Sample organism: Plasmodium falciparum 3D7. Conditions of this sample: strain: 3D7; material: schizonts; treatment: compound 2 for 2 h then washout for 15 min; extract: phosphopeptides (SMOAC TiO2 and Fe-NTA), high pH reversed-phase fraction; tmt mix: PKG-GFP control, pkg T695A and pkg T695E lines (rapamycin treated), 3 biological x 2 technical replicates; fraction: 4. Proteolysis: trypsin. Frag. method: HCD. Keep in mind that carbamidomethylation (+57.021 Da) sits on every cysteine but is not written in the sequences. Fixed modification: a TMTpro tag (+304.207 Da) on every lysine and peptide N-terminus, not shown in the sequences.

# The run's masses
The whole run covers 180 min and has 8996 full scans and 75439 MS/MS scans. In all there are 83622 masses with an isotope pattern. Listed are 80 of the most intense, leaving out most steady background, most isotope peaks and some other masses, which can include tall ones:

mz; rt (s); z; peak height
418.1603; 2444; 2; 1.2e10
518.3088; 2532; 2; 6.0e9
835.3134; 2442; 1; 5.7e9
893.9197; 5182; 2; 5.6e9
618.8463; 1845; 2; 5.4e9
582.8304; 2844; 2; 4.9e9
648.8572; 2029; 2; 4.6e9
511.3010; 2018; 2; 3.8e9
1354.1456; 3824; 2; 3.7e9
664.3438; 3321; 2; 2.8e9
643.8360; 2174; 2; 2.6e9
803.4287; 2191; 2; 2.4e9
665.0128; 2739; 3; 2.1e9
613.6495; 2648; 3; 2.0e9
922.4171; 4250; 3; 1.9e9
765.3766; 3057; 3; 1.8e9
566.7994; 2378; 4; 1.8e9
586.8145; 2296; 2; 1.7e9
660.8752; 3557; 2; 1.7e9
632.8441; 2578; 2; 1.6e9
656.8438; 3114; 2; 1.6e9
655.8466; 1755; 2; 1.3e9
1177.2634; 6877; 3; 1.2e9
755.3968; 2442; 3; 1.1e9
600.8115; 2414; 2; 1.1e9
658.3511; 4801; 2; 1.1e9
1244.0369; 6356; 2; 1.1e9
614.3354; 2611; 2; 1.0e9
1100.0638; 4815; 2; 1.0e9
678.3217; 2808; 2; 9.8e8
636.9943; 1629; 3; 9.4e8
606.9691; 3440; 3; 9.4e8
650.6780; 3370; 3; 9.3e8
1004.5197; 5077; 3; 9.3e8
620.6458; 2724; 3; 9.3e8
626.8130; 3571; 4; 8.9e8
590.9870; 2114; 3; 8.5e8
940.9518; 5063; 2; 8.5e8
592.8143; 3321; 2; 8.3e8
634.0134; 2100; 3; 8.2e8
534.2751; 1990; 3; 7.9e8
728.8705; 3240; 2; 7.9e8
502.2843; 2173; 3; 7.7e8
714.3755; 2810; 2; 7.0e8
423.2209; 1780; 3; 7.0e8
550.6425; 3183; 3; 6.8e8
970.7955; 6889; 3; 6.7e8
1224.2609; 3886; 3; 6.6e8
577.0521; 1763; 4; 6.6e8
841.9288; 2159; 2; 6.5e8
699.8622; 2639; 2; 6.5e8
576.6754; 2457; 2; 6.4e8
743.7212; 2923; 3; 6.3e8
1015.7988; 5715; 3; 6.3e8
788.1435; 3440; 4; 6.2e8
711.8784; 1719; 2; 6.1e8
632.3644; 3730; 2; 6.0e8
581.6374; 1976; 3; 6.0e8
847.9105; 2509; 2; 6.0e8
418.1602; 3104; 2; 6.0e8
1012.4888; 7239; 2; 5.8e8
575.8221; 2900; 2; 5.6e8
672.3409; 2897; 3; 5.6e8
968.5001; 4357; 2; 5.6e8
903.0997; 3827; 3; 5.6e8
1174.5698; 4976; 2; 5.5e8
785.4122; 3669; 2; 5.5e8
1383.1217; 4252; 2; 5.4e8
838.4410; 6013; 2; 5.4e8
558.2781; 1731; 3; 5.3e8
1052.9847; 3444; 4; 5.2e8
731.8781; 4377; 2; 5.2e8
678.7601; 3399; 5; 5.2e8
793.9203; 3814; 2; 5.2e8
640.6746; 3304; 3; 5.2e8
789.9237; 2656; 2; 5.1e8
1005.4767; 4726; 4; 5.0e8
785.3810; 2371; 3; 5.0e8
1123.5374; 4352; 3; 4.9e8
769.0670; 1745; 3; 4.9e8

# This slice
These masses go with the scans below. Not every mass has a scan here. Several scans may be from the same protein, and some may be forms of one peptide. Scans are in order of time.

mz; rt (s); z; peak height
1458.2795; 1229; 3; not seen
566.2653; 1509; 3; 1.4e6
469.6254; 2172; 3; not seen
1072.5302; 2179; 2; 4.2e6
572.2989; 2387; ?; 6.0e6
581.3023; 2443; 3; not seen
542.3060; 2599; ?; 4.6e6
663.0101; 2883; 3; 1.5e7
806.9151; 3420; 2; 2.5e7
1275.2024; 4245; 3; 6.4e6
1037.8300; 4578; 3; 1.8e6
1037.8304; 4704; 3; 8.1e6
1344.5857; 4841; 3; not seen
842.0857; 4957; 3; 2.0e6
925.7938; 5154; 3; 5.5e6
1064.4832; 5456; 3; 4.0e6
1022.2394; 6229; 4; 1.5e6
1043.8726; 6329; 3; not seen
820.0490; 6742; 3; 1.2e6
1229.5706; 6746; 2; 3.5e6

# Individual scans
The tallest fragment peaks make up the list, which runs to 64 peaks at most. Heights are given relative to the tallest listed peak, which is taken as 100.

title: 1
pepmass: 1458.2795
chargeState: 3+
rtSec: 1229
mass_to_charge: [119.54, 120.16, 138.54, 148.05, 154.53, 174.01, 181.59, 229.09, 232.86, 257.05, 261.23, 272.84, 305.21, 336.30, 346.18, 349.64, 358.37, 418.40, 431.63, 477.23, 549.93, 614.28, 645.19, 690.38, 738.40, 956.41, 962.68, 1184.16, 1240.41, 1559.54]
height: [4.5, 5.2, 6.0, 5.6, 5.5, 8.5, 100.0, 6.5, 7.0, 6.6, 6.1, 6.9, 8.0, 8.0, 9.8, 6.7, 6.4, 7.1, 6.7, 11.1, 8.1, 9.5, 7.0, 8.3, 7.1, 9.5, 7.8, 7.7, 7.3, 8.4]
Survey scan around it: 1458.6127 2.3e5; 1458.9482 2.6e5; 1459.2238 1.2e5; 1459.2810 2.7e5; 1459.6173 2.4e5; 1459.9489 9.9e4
Leading candidate: unknown

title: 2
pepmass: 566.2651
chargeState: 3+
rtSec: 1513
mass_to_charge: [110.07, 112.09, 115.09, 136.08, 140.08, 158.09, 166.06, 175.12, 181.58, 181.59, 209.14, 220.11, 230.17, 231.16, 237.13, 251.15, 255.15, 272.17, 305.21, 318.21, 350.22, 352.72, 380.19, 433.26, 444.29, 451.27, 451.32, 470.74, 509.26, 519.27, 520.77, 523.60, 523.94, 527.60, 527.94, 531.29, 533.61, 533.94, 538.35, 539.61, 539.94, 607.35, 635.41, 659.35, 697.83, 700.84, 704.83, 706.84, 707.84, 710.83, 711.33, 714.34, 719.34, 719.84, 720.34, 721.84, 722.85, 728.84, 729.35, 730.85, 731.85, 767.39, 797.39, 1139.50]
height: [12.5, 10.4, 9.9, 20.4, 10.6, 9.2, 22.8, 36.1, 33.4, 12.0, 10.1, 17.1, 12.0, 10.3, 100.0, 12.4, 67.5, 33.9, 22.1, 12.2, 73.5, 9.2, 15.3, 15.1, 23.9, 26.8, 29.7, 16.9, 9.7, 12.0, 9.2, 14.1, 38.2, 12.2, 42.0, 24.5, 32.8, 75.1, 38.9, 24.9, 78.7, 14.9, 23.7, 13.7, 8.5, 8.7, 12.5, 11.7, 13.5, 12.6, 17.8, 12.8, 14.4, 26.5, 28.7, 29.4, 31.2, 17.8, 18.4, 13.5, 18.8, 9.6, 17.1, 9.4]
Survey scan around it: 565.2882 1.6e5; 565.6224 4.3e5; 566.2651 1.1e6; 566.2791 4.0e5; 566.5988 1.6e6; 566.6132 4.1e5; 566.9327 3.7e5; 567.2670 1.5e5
Leading candidate: RYCSS(ph)QGTTPR (0.70); alternatively RYCS(ph)SQGTTPR (0.30)
Positional isomers that this scan does not fully resolve.
Source protein: Zinc finger protein, putative (PF3D7_1433400, Q8ILC9)
Peak identities for the leading candidate: immonium R-NH3 at 112.09, immonium Y at 136.08, y1-NH3 at 158.09, y1 at 175.12, b1++ at 231.16, y2-NH3 at 255.15, y2 at 272.17, whole tag at 305.21, b5-H3PO4++ at 470.74, y5 at 531.29, precursor-H3PO4+++ at 533.61, b2-NH3 at 607.35, y6 at 659.35, b3-NH3 at 767.39

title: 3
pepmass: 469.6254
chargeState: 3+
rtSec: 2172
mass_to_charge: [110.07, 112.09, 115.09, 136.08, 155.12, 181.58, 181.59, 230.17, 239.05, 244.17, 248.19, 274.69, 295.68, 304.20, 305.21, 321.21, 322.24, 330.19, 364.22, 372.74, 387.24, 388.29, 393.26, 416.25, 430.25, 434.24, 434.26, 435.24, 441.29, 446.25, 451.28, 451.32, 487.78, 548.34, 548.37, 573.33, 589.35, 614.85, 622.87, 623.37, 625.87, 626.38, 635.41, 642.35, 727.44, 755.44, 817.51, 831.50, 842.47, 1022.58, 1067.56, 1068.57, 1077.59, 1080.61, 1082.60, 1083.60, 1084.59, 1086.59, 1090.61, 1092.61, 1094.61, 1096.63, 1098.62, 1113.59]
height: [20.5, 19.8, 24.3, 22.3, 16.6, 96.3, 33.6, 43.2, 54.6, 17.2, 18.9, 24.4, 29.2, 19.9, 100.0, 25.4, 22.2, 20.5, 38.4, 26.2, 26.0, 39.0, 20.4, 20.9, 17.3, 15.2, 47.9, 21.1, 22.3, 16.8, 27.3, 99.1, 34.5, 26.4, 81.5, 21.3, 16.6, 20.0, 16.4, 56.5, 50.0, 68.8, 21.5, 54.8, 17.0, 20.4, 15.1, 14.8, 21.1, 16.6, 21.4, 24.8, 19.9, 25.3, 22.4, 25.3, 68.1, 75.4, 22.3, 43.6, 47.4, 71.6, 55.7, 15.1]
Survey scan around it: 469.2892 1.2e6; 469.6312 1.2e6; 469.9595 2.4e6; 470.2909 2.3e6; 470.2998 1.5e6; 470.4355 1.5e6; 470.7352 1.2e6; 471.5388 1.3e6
Leading candidate: none found

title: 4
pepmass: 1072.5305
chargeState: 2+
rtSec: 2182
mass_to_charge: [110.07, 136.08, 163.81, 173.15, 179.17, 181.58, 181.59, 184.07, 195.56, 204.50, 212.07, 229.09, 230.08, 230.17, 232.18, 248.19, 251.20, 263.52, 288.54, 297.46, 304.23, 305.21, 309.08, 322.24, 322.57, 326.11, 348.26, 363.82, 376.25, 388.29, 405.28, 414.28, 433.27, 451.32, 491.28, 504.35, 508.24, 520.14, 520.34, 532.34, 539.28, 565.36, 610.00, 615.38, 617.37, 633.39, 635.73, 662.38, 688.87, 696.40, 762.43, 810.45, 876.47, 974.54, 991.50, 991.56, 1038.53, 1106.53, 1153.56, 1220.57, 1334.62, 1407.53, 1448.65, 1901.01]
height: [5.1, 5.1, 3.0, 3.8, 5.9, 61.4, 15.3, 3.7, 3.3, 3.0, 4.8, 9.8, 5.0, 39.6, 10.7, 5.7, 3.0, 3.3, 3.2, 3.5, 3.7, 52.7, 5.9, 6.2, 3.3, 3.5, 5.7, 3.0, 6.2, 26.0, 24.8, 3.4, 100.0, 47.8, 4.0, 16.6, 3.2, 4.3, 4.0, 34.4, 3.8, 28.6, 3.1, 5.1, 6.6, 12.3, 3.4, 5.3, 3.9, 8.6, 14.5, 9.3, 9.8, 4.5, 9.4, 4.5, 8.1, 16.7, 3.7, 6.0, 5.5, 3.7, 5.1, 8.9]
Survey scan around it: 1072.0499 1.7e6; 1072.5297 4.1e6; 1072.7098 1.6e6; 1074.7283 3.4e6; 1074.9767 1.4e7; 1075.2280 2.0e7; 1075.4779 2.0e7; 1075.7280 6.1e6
Leading candidate: QVTENDDNNNMNK (0.99)
Source protein: Zinc finger protein, putative (PF3D7_1433400, Q8ILC9)
Peak identities: int(NN) at 229.09, int(ND) at 230.08, whole tag at 305.21, a1 at 405.28, b1 at 433.27, y1 at 451.32, a2 at 504.35, b2 at 532.34, y2 at 565.36, b3-H2O at 615.38, b3 at 633.39, y3 at 696.40, b4 at 762.43, y4 at 810.45, b5 at 876.47, b6 at 991.50, y6 at 1038.53, b7 at 1106.53, y7 at 1153.56, b8 at 1220.57, b9 at 1334.62, b10 at 1448.65

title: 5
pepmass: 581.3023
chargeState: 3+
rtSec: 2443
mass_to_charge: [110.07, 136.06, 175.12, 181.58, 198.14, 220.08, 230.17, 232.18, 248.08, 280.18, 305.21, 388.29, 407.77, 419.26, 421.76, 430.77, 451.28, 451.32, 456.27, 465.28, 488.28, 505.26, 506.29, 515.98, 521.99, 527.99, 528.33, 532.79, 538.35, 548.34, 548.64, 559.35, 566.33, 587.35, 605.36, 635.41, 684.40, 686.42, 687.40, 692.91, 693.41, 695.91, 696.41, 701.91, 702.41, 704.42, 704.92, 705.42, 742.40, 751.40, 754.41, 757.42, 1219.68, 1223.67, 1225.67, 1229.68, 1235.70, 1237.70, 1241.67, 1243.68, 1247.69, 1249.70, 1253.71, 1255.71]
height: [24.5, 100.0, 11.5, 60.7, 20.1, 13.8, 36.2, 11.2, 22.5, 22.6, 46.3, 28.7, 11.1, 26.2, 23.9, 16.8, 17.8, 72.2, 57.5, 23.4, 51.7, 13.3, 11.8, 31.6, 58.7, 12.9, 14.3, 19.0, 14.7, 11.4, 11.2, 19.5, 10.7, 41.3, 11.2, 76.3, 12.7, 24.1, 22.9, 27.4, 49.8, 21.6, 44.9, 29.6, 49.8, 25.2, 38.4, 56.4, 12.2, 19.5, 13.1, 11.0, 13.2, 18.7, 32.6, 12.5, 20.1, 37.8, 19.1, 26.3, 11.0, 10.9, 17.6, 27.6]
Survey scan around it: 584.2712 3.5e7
Leading candidate: NS(ph)VVRS(ph)PSK (0.90)
Source protein: Zinc finger protein, putative (PF3D7_1433400, Q8ILC9)
Peak identities: whole tag at 305.21, b1 at 419.26, b5-H3PO4++ at 421.76, y5-H3PO4++ at 430.77, y1 at 451.32, b2-H3PO4 at 488.28, b6-H3PO4++ at 505.26, y2 at 538.35, precursor-H3PO4+++ at 548.64, b3-H3PO4 at 587.35, y3 at 635.41, b4-H3PO4 at 686.42, y4-H3PO4 at 704.42, y8-H3PO4 at 1225.67

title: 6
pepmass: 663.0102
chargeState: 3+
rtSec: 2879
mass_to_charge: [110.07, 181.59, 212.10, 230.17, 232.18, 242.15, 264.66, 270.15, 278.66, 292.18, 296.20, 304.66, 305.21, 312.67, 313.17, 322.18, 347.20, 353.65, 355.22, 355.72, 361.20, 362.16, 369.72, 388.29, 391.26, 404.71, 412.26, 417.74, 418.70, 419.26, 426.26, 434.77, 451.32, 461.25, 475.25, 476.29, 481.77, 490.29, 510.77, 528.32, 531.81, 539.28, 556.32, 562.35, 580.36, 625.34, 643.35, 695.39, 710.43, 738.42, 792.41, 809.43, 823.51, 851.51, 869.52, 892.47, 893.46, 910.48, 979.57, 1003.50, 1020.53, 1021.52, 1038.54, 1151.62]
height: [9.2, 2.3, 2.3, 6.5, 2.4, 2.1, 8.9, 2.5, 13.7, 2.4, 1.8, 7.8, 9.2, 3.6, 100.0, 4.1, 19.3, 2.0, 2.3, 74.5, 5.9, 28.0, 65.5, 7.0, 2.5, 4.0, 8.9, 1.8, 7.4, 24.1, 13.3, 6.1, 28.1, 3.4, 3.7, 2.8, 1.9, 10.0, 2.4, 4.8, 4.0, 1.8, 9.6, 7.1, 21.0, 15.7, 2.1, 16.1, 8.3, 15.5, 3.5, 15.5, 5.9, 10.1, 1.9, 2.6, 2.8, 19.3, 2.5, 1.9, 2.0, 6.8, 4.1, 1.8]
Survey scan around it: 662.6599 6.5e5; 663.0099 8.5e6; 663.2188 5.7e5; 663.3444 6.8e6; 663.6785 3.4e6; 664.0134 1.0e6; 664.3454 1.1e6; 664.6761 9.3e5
Leading candidate: NHS(ph)LLQTNDEK (0.99)
Source protein: Conserved oligomeric Golgi complex subunit 3, putative (PF3D7_1335700, Q8IDX3)
Peak identities: immonium H at 110.07, int(LQ) at 242.15, b2-NH3++ at 270.15, b2++ at 278.66, whole tag at 305.21, b3-H3PO4++ at 313.17, b3-NH3++ at 353.65, b3++ at 362.16, b4-H3PO4++ at 369.72, a1 at 391.26, b4++ at 418.70, b1 at 419.26, b5-H3PO4++ at 426.26, y1 at 451.32, b5++ at 475.25, b6-H3PO4++ at 490.29, y6-H2O++ at 510.77, a2 at 528.32, b6++ at 539.28, b2 at 556.32, y2-H2O at 562.35, y2 at 580.36, b3-H3PO4 at 625.34, y3 at 695.39, b4-H3PO4 at 738.42, y4-NH3 at 792.41, y4 at 809.43, b5-H3PO4 at 851.51, y5-H2O at 892.47, y5-NH3 at 893.46, y5 at 910.48, b6-H3PO4 at 979.57, y6-H2O at 1020.53, y6-NH3 at 1021.52, y6 at 1038.54, y7 at 1151.62

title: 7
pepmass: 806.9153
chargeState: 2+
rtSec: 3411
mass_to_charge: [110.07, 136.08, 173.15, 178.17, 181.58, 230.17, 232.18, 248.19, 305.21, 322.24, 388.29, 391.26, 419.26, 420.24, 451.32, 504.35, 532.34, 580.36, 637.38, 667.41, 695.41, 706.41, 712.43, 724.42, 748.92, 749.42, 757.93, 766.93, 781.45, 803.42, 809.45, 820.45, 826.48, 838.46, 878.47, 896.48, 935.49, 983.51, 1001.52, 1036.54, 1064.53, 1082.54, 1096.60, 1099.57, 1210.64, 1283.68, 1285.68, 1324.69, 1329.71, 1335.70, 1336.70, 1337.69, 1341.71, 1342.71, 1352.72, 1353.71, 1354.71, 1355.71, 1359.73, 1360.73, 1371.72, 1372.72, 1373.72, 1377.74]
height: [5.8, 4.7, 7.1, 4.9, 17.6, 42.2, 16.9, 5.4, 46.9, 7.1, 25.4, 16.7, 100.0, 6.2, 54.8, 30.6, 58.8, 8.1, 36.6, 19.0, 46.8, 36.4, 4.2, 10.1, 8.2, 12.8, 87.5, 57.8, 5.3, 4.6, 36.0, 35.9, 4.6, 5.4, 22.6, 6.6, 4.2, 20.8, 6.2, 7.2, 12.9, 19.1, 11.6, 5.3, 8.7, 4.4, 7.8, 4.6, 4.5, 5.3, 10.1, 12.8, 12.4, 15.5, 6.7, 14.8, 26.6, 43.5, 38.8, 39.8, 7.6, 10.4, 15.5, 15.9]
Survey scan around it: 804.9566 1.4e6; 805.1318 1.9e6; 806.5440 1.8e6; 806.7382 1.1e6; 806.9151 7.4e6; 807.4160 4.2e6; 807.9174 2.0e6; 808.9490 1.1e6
Leading candidate: NLYNS(ph)GEK (0.99)
Source protein: Major facilitator superfamily-related transporter, putative (PF3D7_0312500, O77343)
Peak identities: immonium Y at 136.08, whole tag at 305.21, a1 at 391.26, b1 at 419.26, y1 at 451.32, a2 at 504.35, b2 at 532.34, y2 at 580.36, y3 at 637.38, a3 at 667.41, b3 at 695.41, y4-H3PO4 at 706.41, precursor-H3PO4++ at 757.93, a4 at 781.45, b4 at 809.45, y5-H3PO4 at 820.45, b5-H3PO4 at 878.47, b6-H3PO4 at 935.49, y6-H3PO4 at 983.51, b7-H3PO4 at 1064.53, y7-H3PO4 at 1096.60

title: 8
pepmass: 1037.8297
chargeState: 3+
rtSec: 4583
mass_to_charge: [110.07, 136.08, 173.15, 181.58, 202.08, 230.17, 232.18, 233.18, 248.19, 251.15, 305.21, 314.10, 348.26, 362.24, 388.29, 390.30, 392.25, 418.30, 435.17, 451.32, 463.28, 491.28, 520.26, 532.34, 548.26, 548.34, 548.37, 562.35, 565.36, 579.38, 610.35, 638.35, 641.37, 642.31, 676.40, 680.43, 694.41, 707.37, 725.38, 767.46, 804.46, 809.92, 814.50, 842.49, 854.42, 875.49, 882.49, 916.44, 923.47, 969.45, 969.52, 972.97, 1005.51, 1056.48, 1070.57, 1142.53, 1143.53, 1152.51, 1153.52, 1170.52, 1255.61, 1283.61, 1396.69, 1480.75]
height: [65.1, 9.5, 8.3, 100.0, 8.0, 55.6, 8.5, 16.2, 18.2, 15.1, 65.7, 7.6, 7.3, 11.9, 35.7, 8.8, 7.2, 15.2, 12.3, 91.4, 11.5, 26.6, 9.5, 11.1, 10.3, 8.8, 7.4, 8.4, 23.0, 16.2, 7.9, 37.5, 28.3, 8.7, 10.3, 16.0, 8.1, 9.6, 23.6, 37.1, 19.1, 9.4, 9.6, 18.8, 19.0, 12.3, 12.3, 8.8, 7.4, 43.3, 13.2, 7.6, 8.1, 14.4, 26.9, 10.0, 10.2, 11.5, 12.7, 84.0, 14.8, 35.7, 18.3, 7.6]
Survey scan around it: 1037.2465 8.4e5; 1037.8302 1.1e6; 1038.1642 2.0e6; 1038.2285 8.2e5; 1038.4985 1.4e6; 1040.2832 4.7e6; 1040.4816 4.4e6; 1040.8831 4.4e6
Leading candidate: GEFSEDSNIIHS(ph)NNITSDSTQK (0.98)
Source protein: Zinc finger protein, putative (PF3D7_1433400, Q8ILC9)
Peak identities: immonium H at 110.07, int(SN) at 202.08, int(IH) at 251.15, whole tag at 305.21, b1 at 362.24, y1 at 451.32, a2 at 463.28, b2 at 491.28, y2-NH3 at 562.35, y2 at 579.38, a3 at 610.35, b3 at 638.35, y3 at 680.43, b4-H2O at 707.37, b4 at 725.38, y4 at 767.46, b5 at 854.42, y5 at 882.49, b6 at 969.45, y6 at 969.52, b7 at 1056.48, y7 at 1070.57, a8 at 1142.53, a8 isotope at 1143.53, b8-H2O at 1152.51, b8-H2O isotope at 1153.52, b8 at 1170.52, a9 at 1255.61, b9 at 1283.61, b10 at 1396.69, y11-H3PO4 at 1480.75

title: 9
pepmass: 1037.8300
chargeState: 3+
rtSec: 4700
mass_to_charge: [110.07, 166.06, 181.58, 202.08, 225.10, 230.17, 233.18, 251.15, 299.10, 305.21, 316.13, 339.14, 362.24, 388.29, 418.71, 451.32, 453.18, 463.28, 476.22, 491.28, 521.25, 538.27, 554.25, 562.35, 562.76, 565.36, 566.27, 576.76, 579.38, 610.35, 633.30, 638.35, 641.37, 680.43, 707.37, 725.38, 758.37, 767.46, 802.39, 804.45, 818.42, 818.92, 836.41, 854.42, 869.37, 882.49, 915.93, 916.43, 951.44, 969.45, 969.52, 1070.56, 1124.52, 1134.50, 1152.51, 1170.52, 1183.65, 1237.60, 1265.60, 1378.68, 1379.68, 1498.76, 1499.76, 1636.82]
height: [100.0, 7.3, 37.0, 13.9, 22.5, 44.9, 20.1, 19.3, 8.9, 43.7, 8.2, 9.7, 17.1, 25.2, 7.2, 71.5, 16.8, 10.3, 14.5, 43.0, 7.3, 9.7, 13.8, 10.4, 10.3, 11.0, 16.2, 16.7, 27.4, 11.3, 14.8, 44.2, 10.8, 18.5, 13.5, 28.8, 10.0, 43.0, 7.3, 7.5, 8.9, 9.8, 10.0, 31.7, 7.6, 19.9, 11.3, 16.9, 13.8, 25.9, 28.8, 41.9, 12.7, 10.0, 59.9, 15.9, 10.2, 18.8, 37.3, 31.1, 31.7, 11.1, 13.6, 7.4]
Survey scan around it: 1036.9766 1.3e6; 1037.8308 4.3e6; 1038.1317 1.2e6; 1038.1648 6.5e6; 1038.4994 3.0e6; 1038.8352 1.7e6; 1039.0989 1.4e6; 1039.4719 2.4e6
Same precursor as scan 8, but 2 min later. A modification may sit on another residue here, which would move the fragments between the two sites. Recurring here: that scan's b6, y1, y2, y3, y4, y5, y6 and y7.
Leading candidate: GEFSEDS(ph)NIIHSNNITSDSTQK (0.99)
Source protein: Zinc finger protein, putative (PF3D7_1433400, Q8ILC9)
Peak identities: immonium H at 110.07, int(SN) at 202.08, int(HS) at 225.10, int(IH) at 251.15, whole tag at 305.21, int(SNN) at 316.13, int(HSN) at 339.14, b1 at 362.24, y1 at 451.32, int(HSNN) at 453.18, a2 at 463.28, b2 at 491.28, y2-NH3 at 562.35, y2 at 579.38, a3 at 610.35, b3 at 638.35, y3 at 680.43, b4-H2O at 707.37, b4 at 725.38, b11-H3PO4++ at 758.37, y4 at 767.46, y12++ at 818.42, y12++ isotope at 818.92, b5-H2O at 836.41, b5 at 854.42, y5 at 882.49, b14-H3PO4++ at 915.93, b14-H3PO4++ isotope at 916.43, b6-H2O at 951.44, b6 at 969.45, y6 at 969.52, y7 at 1070.56, b8-H3PO4 at 1152.51, y8 at 1183.65, b9-H3PO4 at 1265.60, b10-H3PO4 at 1378.68, b10-H3PO4 isotope at 1379.68, y11 at 1498.76, y11 isotope at 1499.76

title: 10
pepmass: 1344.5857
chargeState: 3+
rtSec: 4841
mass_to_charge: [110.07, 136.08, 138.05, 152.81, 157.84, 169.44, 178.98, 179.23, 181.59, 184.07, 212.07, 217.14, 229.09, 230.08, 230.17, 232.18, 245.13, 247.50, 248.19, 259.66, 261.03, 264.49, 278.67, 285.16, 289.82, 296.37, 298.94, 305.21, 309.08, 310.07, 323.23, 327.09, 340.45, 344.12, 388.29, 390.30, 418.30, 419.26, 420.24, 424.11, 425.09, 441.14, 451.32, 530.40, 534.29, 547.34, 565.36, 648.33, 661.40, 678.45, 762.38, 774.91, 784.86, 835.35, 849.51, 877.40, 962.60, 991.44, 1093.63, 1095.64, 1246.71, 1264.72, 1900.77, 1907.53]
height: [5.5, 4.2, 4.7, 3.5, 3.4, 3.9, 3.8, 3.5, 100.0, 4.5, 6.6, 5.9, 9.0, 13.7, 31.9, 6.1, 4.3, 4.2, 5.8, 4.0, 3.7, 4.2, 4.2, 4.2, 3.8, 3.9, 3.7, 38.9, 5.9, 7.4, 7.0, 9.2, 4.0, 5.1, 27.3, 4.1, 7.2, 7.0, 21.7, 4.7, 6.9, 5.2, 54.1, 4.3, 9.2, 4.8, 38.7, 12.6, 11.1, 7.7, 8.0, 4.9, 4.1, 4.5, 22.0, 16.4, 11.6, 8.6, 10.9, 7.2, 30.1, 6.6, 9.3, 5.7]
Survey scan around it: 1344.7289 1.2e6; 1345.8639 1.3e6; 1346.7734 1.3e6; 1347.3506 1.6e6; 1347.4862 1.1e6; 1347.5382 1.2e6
Leading candidate: DNNNDNNNDNNDDNNDDDNNDNIMLGNINK with an M+3 precursor (0.70)
Source protein: Conserved oligomeric Golgi complex subunit 3, putative (PF3D7_1335700, Q8IDX3), if the peptide is right
Peak identities: int(LGN) at 285.16, whole tag at 305.21, int(NND) at 344.12, b1 at 420.24, y1 at 451.32, b2 at 534.29, y2 at 565.36, b3 at 648.33, y3 at 678.45, b4 at 762.38, y5 at 849.51, b5 at 877.40, y6 at 962.60, b6 at 991.44, y7 at 1093.63

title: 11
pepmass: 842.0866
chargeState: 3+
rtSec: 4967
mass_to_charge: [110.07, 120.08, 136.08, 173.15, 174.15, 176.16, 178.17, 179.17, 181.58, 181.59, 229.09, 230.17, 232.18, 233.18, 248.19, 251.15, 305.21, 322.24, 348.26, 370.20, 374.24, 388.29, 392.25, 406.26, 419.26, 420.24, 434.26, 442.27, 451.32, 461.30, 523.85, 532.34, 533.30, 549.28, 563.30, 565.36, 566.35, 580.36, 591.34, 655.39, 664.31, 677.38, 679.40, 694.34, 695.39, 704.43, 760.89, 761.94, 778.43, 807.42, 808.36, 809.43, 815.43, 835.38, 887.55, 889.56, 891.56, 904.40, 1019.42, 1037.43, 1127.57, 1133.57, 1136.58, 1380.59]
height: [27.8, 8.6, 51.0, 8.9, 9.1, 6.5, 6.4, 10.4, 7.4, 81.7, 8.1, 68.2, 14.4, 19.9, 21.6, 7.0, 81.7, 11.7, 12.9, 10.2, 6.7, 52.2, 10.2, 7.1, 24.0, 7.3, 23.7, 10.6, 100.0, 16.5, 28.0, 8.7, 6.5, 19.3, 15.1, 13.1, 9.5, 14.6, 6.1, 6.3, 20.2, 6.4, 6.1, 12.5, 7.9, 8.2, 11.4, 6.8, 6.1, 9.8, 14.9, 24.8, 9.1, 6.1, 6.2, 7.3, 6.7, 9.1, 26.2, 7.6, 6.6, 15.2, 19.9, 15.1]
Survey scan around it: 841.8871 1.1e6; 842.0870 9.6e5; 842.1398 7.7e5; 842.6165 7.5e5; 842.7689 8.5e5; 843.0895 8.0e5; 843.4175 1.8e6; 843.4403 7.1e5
Leading candidate: EDDNGS(ph)DVFDYKK (0.99)
Source protein: RNA helicase (PF3D7_1364300, A0A5K1K9B8)
Peak identities: immonium F at 120.08, immonium Y at 136.08, whole tag at 305.21, a1 at 406.26, b1 at 434.26, y1 at 451.32, y3++ at 523.85, b2 at 549.28, b3 at 664.31, y6++ at 704.43, y7++ at 761.94, precursor-H3PO4+++ at 809.43, b5 at 835.38, b6-H3PO4 at 904.40, b7-H3PO4 at 1019.42, b10-H3PO4 at 1380.59

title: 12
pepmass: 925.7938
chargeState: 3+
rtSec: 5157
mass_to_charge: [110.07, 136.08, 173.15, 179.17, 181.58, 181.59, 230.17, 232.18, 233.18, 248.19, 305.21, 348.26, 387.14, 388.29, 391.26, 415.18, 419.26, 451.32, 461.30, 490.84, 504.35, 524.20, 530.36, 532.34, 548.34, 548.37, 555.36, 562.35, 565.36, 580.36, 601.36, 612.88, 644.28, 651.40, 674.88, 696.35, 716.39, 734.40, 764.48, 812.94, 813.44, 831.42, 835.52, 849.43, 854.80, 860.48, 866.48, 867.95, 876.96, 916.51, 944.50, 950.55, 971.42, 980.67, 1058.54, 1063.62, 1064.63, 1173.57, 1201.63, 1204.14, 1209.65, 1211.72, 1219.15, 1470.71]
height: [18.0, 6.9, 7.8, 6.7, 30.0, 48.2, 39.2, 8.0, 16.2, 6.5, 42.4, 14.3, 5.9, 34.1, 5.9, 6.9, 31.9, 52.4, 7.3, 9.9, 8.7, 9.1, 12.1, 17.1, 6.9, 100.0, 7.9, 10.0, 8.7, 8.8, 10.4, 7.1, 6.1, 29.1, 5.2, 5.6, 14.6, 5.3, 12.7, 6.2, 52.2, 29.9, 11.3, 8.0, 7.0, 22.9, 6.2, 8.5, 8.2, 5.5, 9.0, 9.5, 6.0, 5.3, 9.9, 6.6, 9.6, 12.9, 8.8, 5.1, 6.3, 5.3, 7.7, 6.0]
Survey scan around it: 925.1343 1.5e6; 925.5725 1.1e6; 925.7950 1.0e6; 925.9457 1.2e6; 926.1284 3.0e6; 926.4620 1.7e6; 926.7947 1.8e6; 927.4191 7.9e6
Leading candidate: NIS(ph)DDINDS(ph)IDEKPK (0.99)
Source protein: Zinc finger protein, putative (PF3D7_1433400, Q8ILC9)
Peak identities: whole tag at 305.21, a1 at 391.26, b1 at 419.26, y1 at 451.32, y3++ at 490.84, a2 at 504.35, y2-H2O at 530.36, b2 at 532.34, y2 at 548.37, y4++ at 555.36, b3-H3PO4 at 601.36, y5++ at 612.88, b4-H3PO4 at 716.39, b5-H3PO4 at 831.42, b6-H3PO4 at 944.50, y3 at 980.67, b7-H3PO4 at 1058.54, b8-H3PO4 at 1173.57

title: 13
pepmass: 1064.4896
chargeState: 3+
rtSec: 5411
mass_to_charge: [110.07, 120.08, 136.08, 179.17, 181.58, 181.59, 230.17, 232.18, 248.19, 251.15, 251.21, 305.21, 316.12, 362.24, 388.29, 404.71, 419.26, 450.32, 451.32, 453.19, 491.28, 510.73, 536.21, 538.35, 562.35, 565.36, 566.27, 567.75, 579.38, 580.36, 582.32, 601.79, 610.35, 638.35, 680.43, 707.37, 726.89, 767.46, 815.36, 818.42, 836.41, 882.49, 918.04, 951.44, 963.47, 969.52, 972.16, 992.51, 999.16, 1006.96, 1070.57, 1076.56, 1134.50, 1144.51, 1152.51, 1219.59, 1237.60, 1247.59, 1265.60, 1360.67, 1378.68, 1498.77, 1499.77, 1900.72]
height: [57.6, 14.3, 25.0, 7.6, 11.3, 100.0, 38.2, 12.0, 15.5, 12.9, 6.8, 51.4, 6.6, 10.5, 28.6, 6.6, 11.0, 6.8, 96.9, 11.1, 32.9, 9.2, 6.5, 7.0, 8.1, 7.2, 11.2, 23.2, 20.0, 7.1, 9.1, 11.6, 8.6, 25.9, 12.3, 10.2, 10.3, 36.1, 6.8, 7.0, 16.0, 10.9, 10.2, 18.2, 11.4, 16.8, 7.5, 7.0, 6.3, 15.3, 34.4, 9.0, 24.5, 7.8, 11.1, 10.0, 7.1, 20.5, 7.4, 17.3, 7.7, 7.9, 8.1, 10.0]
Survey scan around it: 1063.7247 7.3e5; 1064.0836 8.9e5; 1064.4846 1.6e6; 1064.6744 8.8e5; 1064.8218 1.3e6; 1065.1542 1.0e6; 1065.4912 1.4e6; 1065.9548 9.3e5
Compared with scan 9, the neutral mass is about 79.98 Da heavier. The peaks in common include that scan's b3, y1, y2, y3, y4, y5, y6 and y7.
Leading candidate: GEFS(ph)EDSNIIHS(ph)NNITSDSTQK (0.80); alternatively GEFS(ph)EDS(ph)NIIHSNNITSDSTQK (0.15)
Positional isomers that this scan does not fully resolve.
Source protein: Zinc finger protein, putative (PF3D7_1433400, Q8ILC9)
Peak identities for the leading candidate: immonium H at 110.07, immonium F at 120.08, int(IH) at 251.15, whole tag at 305.21, b1 at 362.24, y1 at 451.32, b2 at 491.28, y2-NH3 at 562.35, y2 at 579.38, a3 at 610.35, b3 at 638.35, y3 at 680.43, b4-H3PO4 at 707.37, y4 at 767.46, b5-H3PO4 at 836.41, y5 at 882.49, b6-H3PO4 at 951.44, y6 at 969.52, y7 at 1070.57, b8-H3PO4 at 1152.51, b9-H3PO4 at 1265.60, b10-H3PO4 at 1378.68

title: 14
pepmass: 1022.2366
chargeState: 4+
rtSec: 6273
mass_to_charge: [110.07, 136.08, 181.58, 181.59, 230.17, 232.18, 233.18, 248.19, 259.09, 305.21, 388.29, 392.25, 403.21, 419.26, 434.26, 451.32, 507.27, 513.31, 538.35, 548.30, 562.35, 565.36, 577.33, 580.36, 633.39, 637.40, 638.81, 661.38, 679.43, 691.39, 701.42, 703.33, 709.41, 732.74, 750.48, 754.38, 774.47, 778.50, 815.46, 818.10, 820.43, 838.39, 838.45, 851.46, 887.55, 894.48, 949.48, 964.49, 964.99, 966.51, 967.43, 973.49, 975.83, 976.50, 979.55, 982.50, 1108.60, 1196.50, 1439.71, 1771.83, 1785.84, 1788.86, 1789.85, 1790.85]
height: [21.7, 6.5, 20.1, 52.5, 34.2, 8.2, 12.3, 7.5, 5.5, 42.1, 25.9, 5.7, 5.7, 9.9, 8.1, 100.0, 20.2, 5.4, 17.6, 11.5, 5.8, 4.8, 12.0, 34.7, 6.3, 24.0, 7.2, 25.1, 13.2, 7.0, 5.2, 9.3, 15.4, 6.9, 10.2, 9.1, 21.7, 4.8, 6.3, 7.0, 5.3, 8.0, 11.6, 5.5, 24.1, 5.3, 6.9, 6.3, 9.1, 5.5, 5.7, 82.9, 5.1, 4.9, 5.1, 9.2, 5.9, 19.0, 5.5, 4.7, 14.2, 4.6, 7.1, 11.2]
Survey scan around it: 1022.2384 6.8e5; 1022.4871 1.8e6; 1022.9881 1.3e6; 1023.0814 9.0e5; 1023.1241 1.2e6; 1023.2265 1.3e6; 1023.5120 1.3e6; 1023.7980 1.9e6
Leading candidate: ENIILHEIDKS(ph)S(ph)ENQEVEEDQEEEK (0.99)
Source protein: WD repeat-containing protein, putative (PF3D7_1231900, Q8I5A2)
Peak identities: immonium H at 110.07, whole tag at 305.21, b1 at 434.26, y1 at 451.32, b2 at 548.30, y2-H2O at 562.35, b7++ at 577.33, y2 at 580.36, a3 at 633.39, b3 at 661.38, b9++ at 691.39, y3 at 709.41, b4 at 774.47, y4-H2O at 820.43, y4 at 838.45, b5 at 887.55, y5-NH3 at 949.48, y5 at 966.51

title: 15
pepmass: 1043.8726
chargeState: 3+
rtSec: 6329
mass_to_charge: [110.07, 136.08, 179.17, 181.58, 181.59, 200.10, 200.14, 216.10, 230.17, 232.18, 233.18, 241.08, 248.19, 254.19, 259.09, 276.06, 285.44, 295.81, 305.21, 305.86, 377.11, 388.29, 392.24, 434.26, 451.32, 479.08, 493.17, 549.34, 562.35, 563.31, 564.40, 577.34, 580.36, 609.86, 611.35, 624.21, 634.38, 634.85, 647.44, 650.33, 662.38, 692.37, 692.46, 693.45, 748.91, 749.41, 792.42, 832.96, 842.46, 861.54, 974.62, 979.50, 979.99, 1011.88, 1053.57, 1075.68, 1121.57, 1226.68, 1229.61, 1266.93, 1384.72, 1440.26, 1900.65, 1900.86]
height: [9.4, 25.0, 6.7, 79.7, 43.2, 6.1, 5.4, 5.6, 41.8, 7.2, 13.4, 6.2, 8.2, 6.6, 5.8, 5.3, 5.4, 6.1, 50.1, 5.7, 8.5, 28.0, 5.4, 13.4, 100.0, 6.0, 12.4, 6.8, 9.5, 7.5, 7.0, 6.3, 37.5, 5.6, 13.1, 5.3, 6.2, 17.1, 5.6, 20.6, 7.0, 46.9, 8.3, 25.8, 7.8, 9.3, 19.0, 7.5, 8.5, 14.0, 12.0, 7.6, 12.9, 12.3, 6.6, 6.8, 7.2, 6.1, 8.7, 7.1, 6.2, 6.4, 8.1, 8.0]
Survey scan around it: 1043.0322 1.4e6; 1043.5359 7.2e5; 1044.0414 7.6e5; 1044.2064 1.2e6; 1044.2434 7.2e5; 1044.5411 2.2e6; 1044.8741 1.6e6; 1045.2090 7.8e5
Leading candidate: no confident match

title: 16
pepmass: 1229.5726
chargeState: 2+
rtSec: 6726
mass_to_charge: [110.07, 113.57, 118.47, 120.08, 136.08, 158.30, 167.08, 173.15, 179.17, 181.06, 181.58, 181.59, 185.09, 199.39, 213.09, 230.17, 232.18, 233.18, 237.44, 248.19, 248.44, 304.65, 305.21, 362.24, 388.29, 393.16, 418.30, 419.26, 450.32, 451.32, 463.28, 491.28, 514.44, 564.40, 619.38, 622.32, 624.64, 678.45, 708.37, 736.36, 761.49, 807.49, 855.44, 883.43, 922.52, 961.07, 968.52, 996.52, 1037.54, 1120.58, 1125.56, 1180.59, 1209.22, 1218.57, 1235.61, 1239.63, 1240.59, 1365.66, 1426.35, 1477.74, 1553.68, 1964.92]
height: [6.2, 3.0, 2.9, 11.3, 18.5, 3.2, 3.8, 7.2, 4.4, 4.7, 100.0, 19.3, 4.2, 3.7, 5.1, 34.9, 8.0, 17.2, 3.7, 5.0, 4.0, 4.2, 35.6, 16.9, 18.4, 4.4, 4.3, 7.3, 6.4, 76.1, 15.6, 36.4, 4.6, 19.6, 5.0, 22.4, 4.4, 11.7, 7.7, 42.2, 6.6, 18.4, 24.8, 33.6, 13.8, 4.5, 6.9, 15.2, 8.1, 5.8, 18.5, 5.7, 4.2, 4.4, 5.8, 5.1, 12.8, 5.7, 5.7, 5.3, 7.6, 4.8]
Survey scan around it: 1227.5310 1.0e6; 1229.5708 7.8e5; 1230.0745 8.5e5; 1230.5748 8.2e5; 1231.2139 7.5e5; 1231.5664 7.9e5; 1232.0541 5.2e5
Leading candidate: GEMNFLEDT(ph)DDENLK (0.99)
Source protein: Zinc finger protein, putative (PF3D7_1433400, Q8ILC9)
Peak identities: immonium F at 120.08, whole tag at 305.21, b1 at 362.24, int(MNF) at 393.16, y1 at 451.32, a2 at 463.28, b2 at 491.28, y2 at 564.40, b3 at 622.32, y3 at 678.45, a4 at 708.37, b4 at 736.36, y4 at 807.49, a5 at 855.44, b5 at 883.43, y5 at 922.52, a6 at 968.52, b6 at 996.52, y6 at 1037.54, y7-H3PO4 at 1120.58, b7 at 1125.56, precursor-H3PO4++ at 1180.59, y8-H3PO4 at 1235.61, b8 at 1240.59, y10-H3PO4 at 1477.74, b11-H3PO4 at 1553.68

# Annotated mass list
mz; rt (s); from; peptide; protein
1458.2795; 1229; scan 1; no label; -
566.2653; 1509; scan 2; RYCSS(ph)QGTTPR (site uncertain); Zinc finger protein, putative (Q8ILC9)
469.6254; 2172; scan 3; no label; -
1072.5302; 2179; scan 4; QVTENDDNNNMNK; Zinc finger protein, putative (Q8ILC9)
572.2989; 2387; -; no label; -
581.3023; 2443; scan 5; NS(ph)VVRS(ph)PSK; Zinc finger protein, putative (Q8ILC9)
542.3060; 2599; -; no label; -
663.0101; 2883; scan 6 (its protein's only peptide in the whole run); NHS(ph)LLQTNDEK; Conserved oligomeric Golgi complex subunit 3, putative (Q8IDX3) (rests on one peptide)
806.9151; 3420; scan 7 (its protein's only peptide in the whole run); NLYNS(ph)GEK; Major facilitator superfamily-related transporter, putative (O77343) (rests on one peptide)
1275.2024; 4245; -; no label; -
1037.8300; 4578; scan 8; GEFSEDSNIIHS(ph)NNITSDSTQK; Zinc finger protein, putative (Q8ILC9)
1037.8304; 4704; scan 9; GEFSEDS(ph)NIIHSNNITSDSTQK; Zinc finger protein, putative (Q8ILC9)
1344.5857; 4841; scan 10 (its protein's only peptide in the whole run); DNNNDNNNDNNDDNNDDDNNDNIMLGNINK with an M+3 precursor (uncertain); Conserved oligomeric Golgi complex subunit 3, putative (Q8IDX3), if the peptide is right (rests on one peptide)
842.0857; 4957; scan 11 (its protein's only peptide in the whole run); EDDNGS(ph)DVFDYKK; RNA helicase (A0A5K1K9B8) (rests on one peptide)
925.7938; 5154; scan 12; NIS(ph)DDINDS(ph)IDEKPK; Zinc finger protein, putative (Q8ILC9)
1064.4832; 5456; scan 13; GEFS(ph)EDSNIIHS(ph)NNITSDSTQK (site uncertain); Zinc finger protein, putative (Q8ILC9)
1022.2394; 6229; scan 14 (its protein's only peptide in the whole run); ENIILHEIDKS(ph)S(ph)ENQEVEEDQEEEK; WD repeat-containing protein, putative (Q8I5A2) (rests on one peptide)
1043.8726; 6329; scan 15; no label; -
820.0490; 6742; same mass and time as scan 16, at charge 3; GEMNFLEDT(ph)DDENLK; Zinc finger protein, putative (Q8ILC9)
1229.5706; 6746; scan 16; GEMNFLEDT(ph)DDENLK; Zinc finger protein, putative (Q8ILC9)

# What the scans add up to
- Scans 2, 4, 5, 8, 9, 12, 13 and 16: 6 peptides of Zinc finger protein, putative (PF3D7_1433400, Q8ILC9). These scans cover residues 2296-2304, 2548-2569, 3215-3227, 3452-3477 and 3765-3779 of its 5757 residues.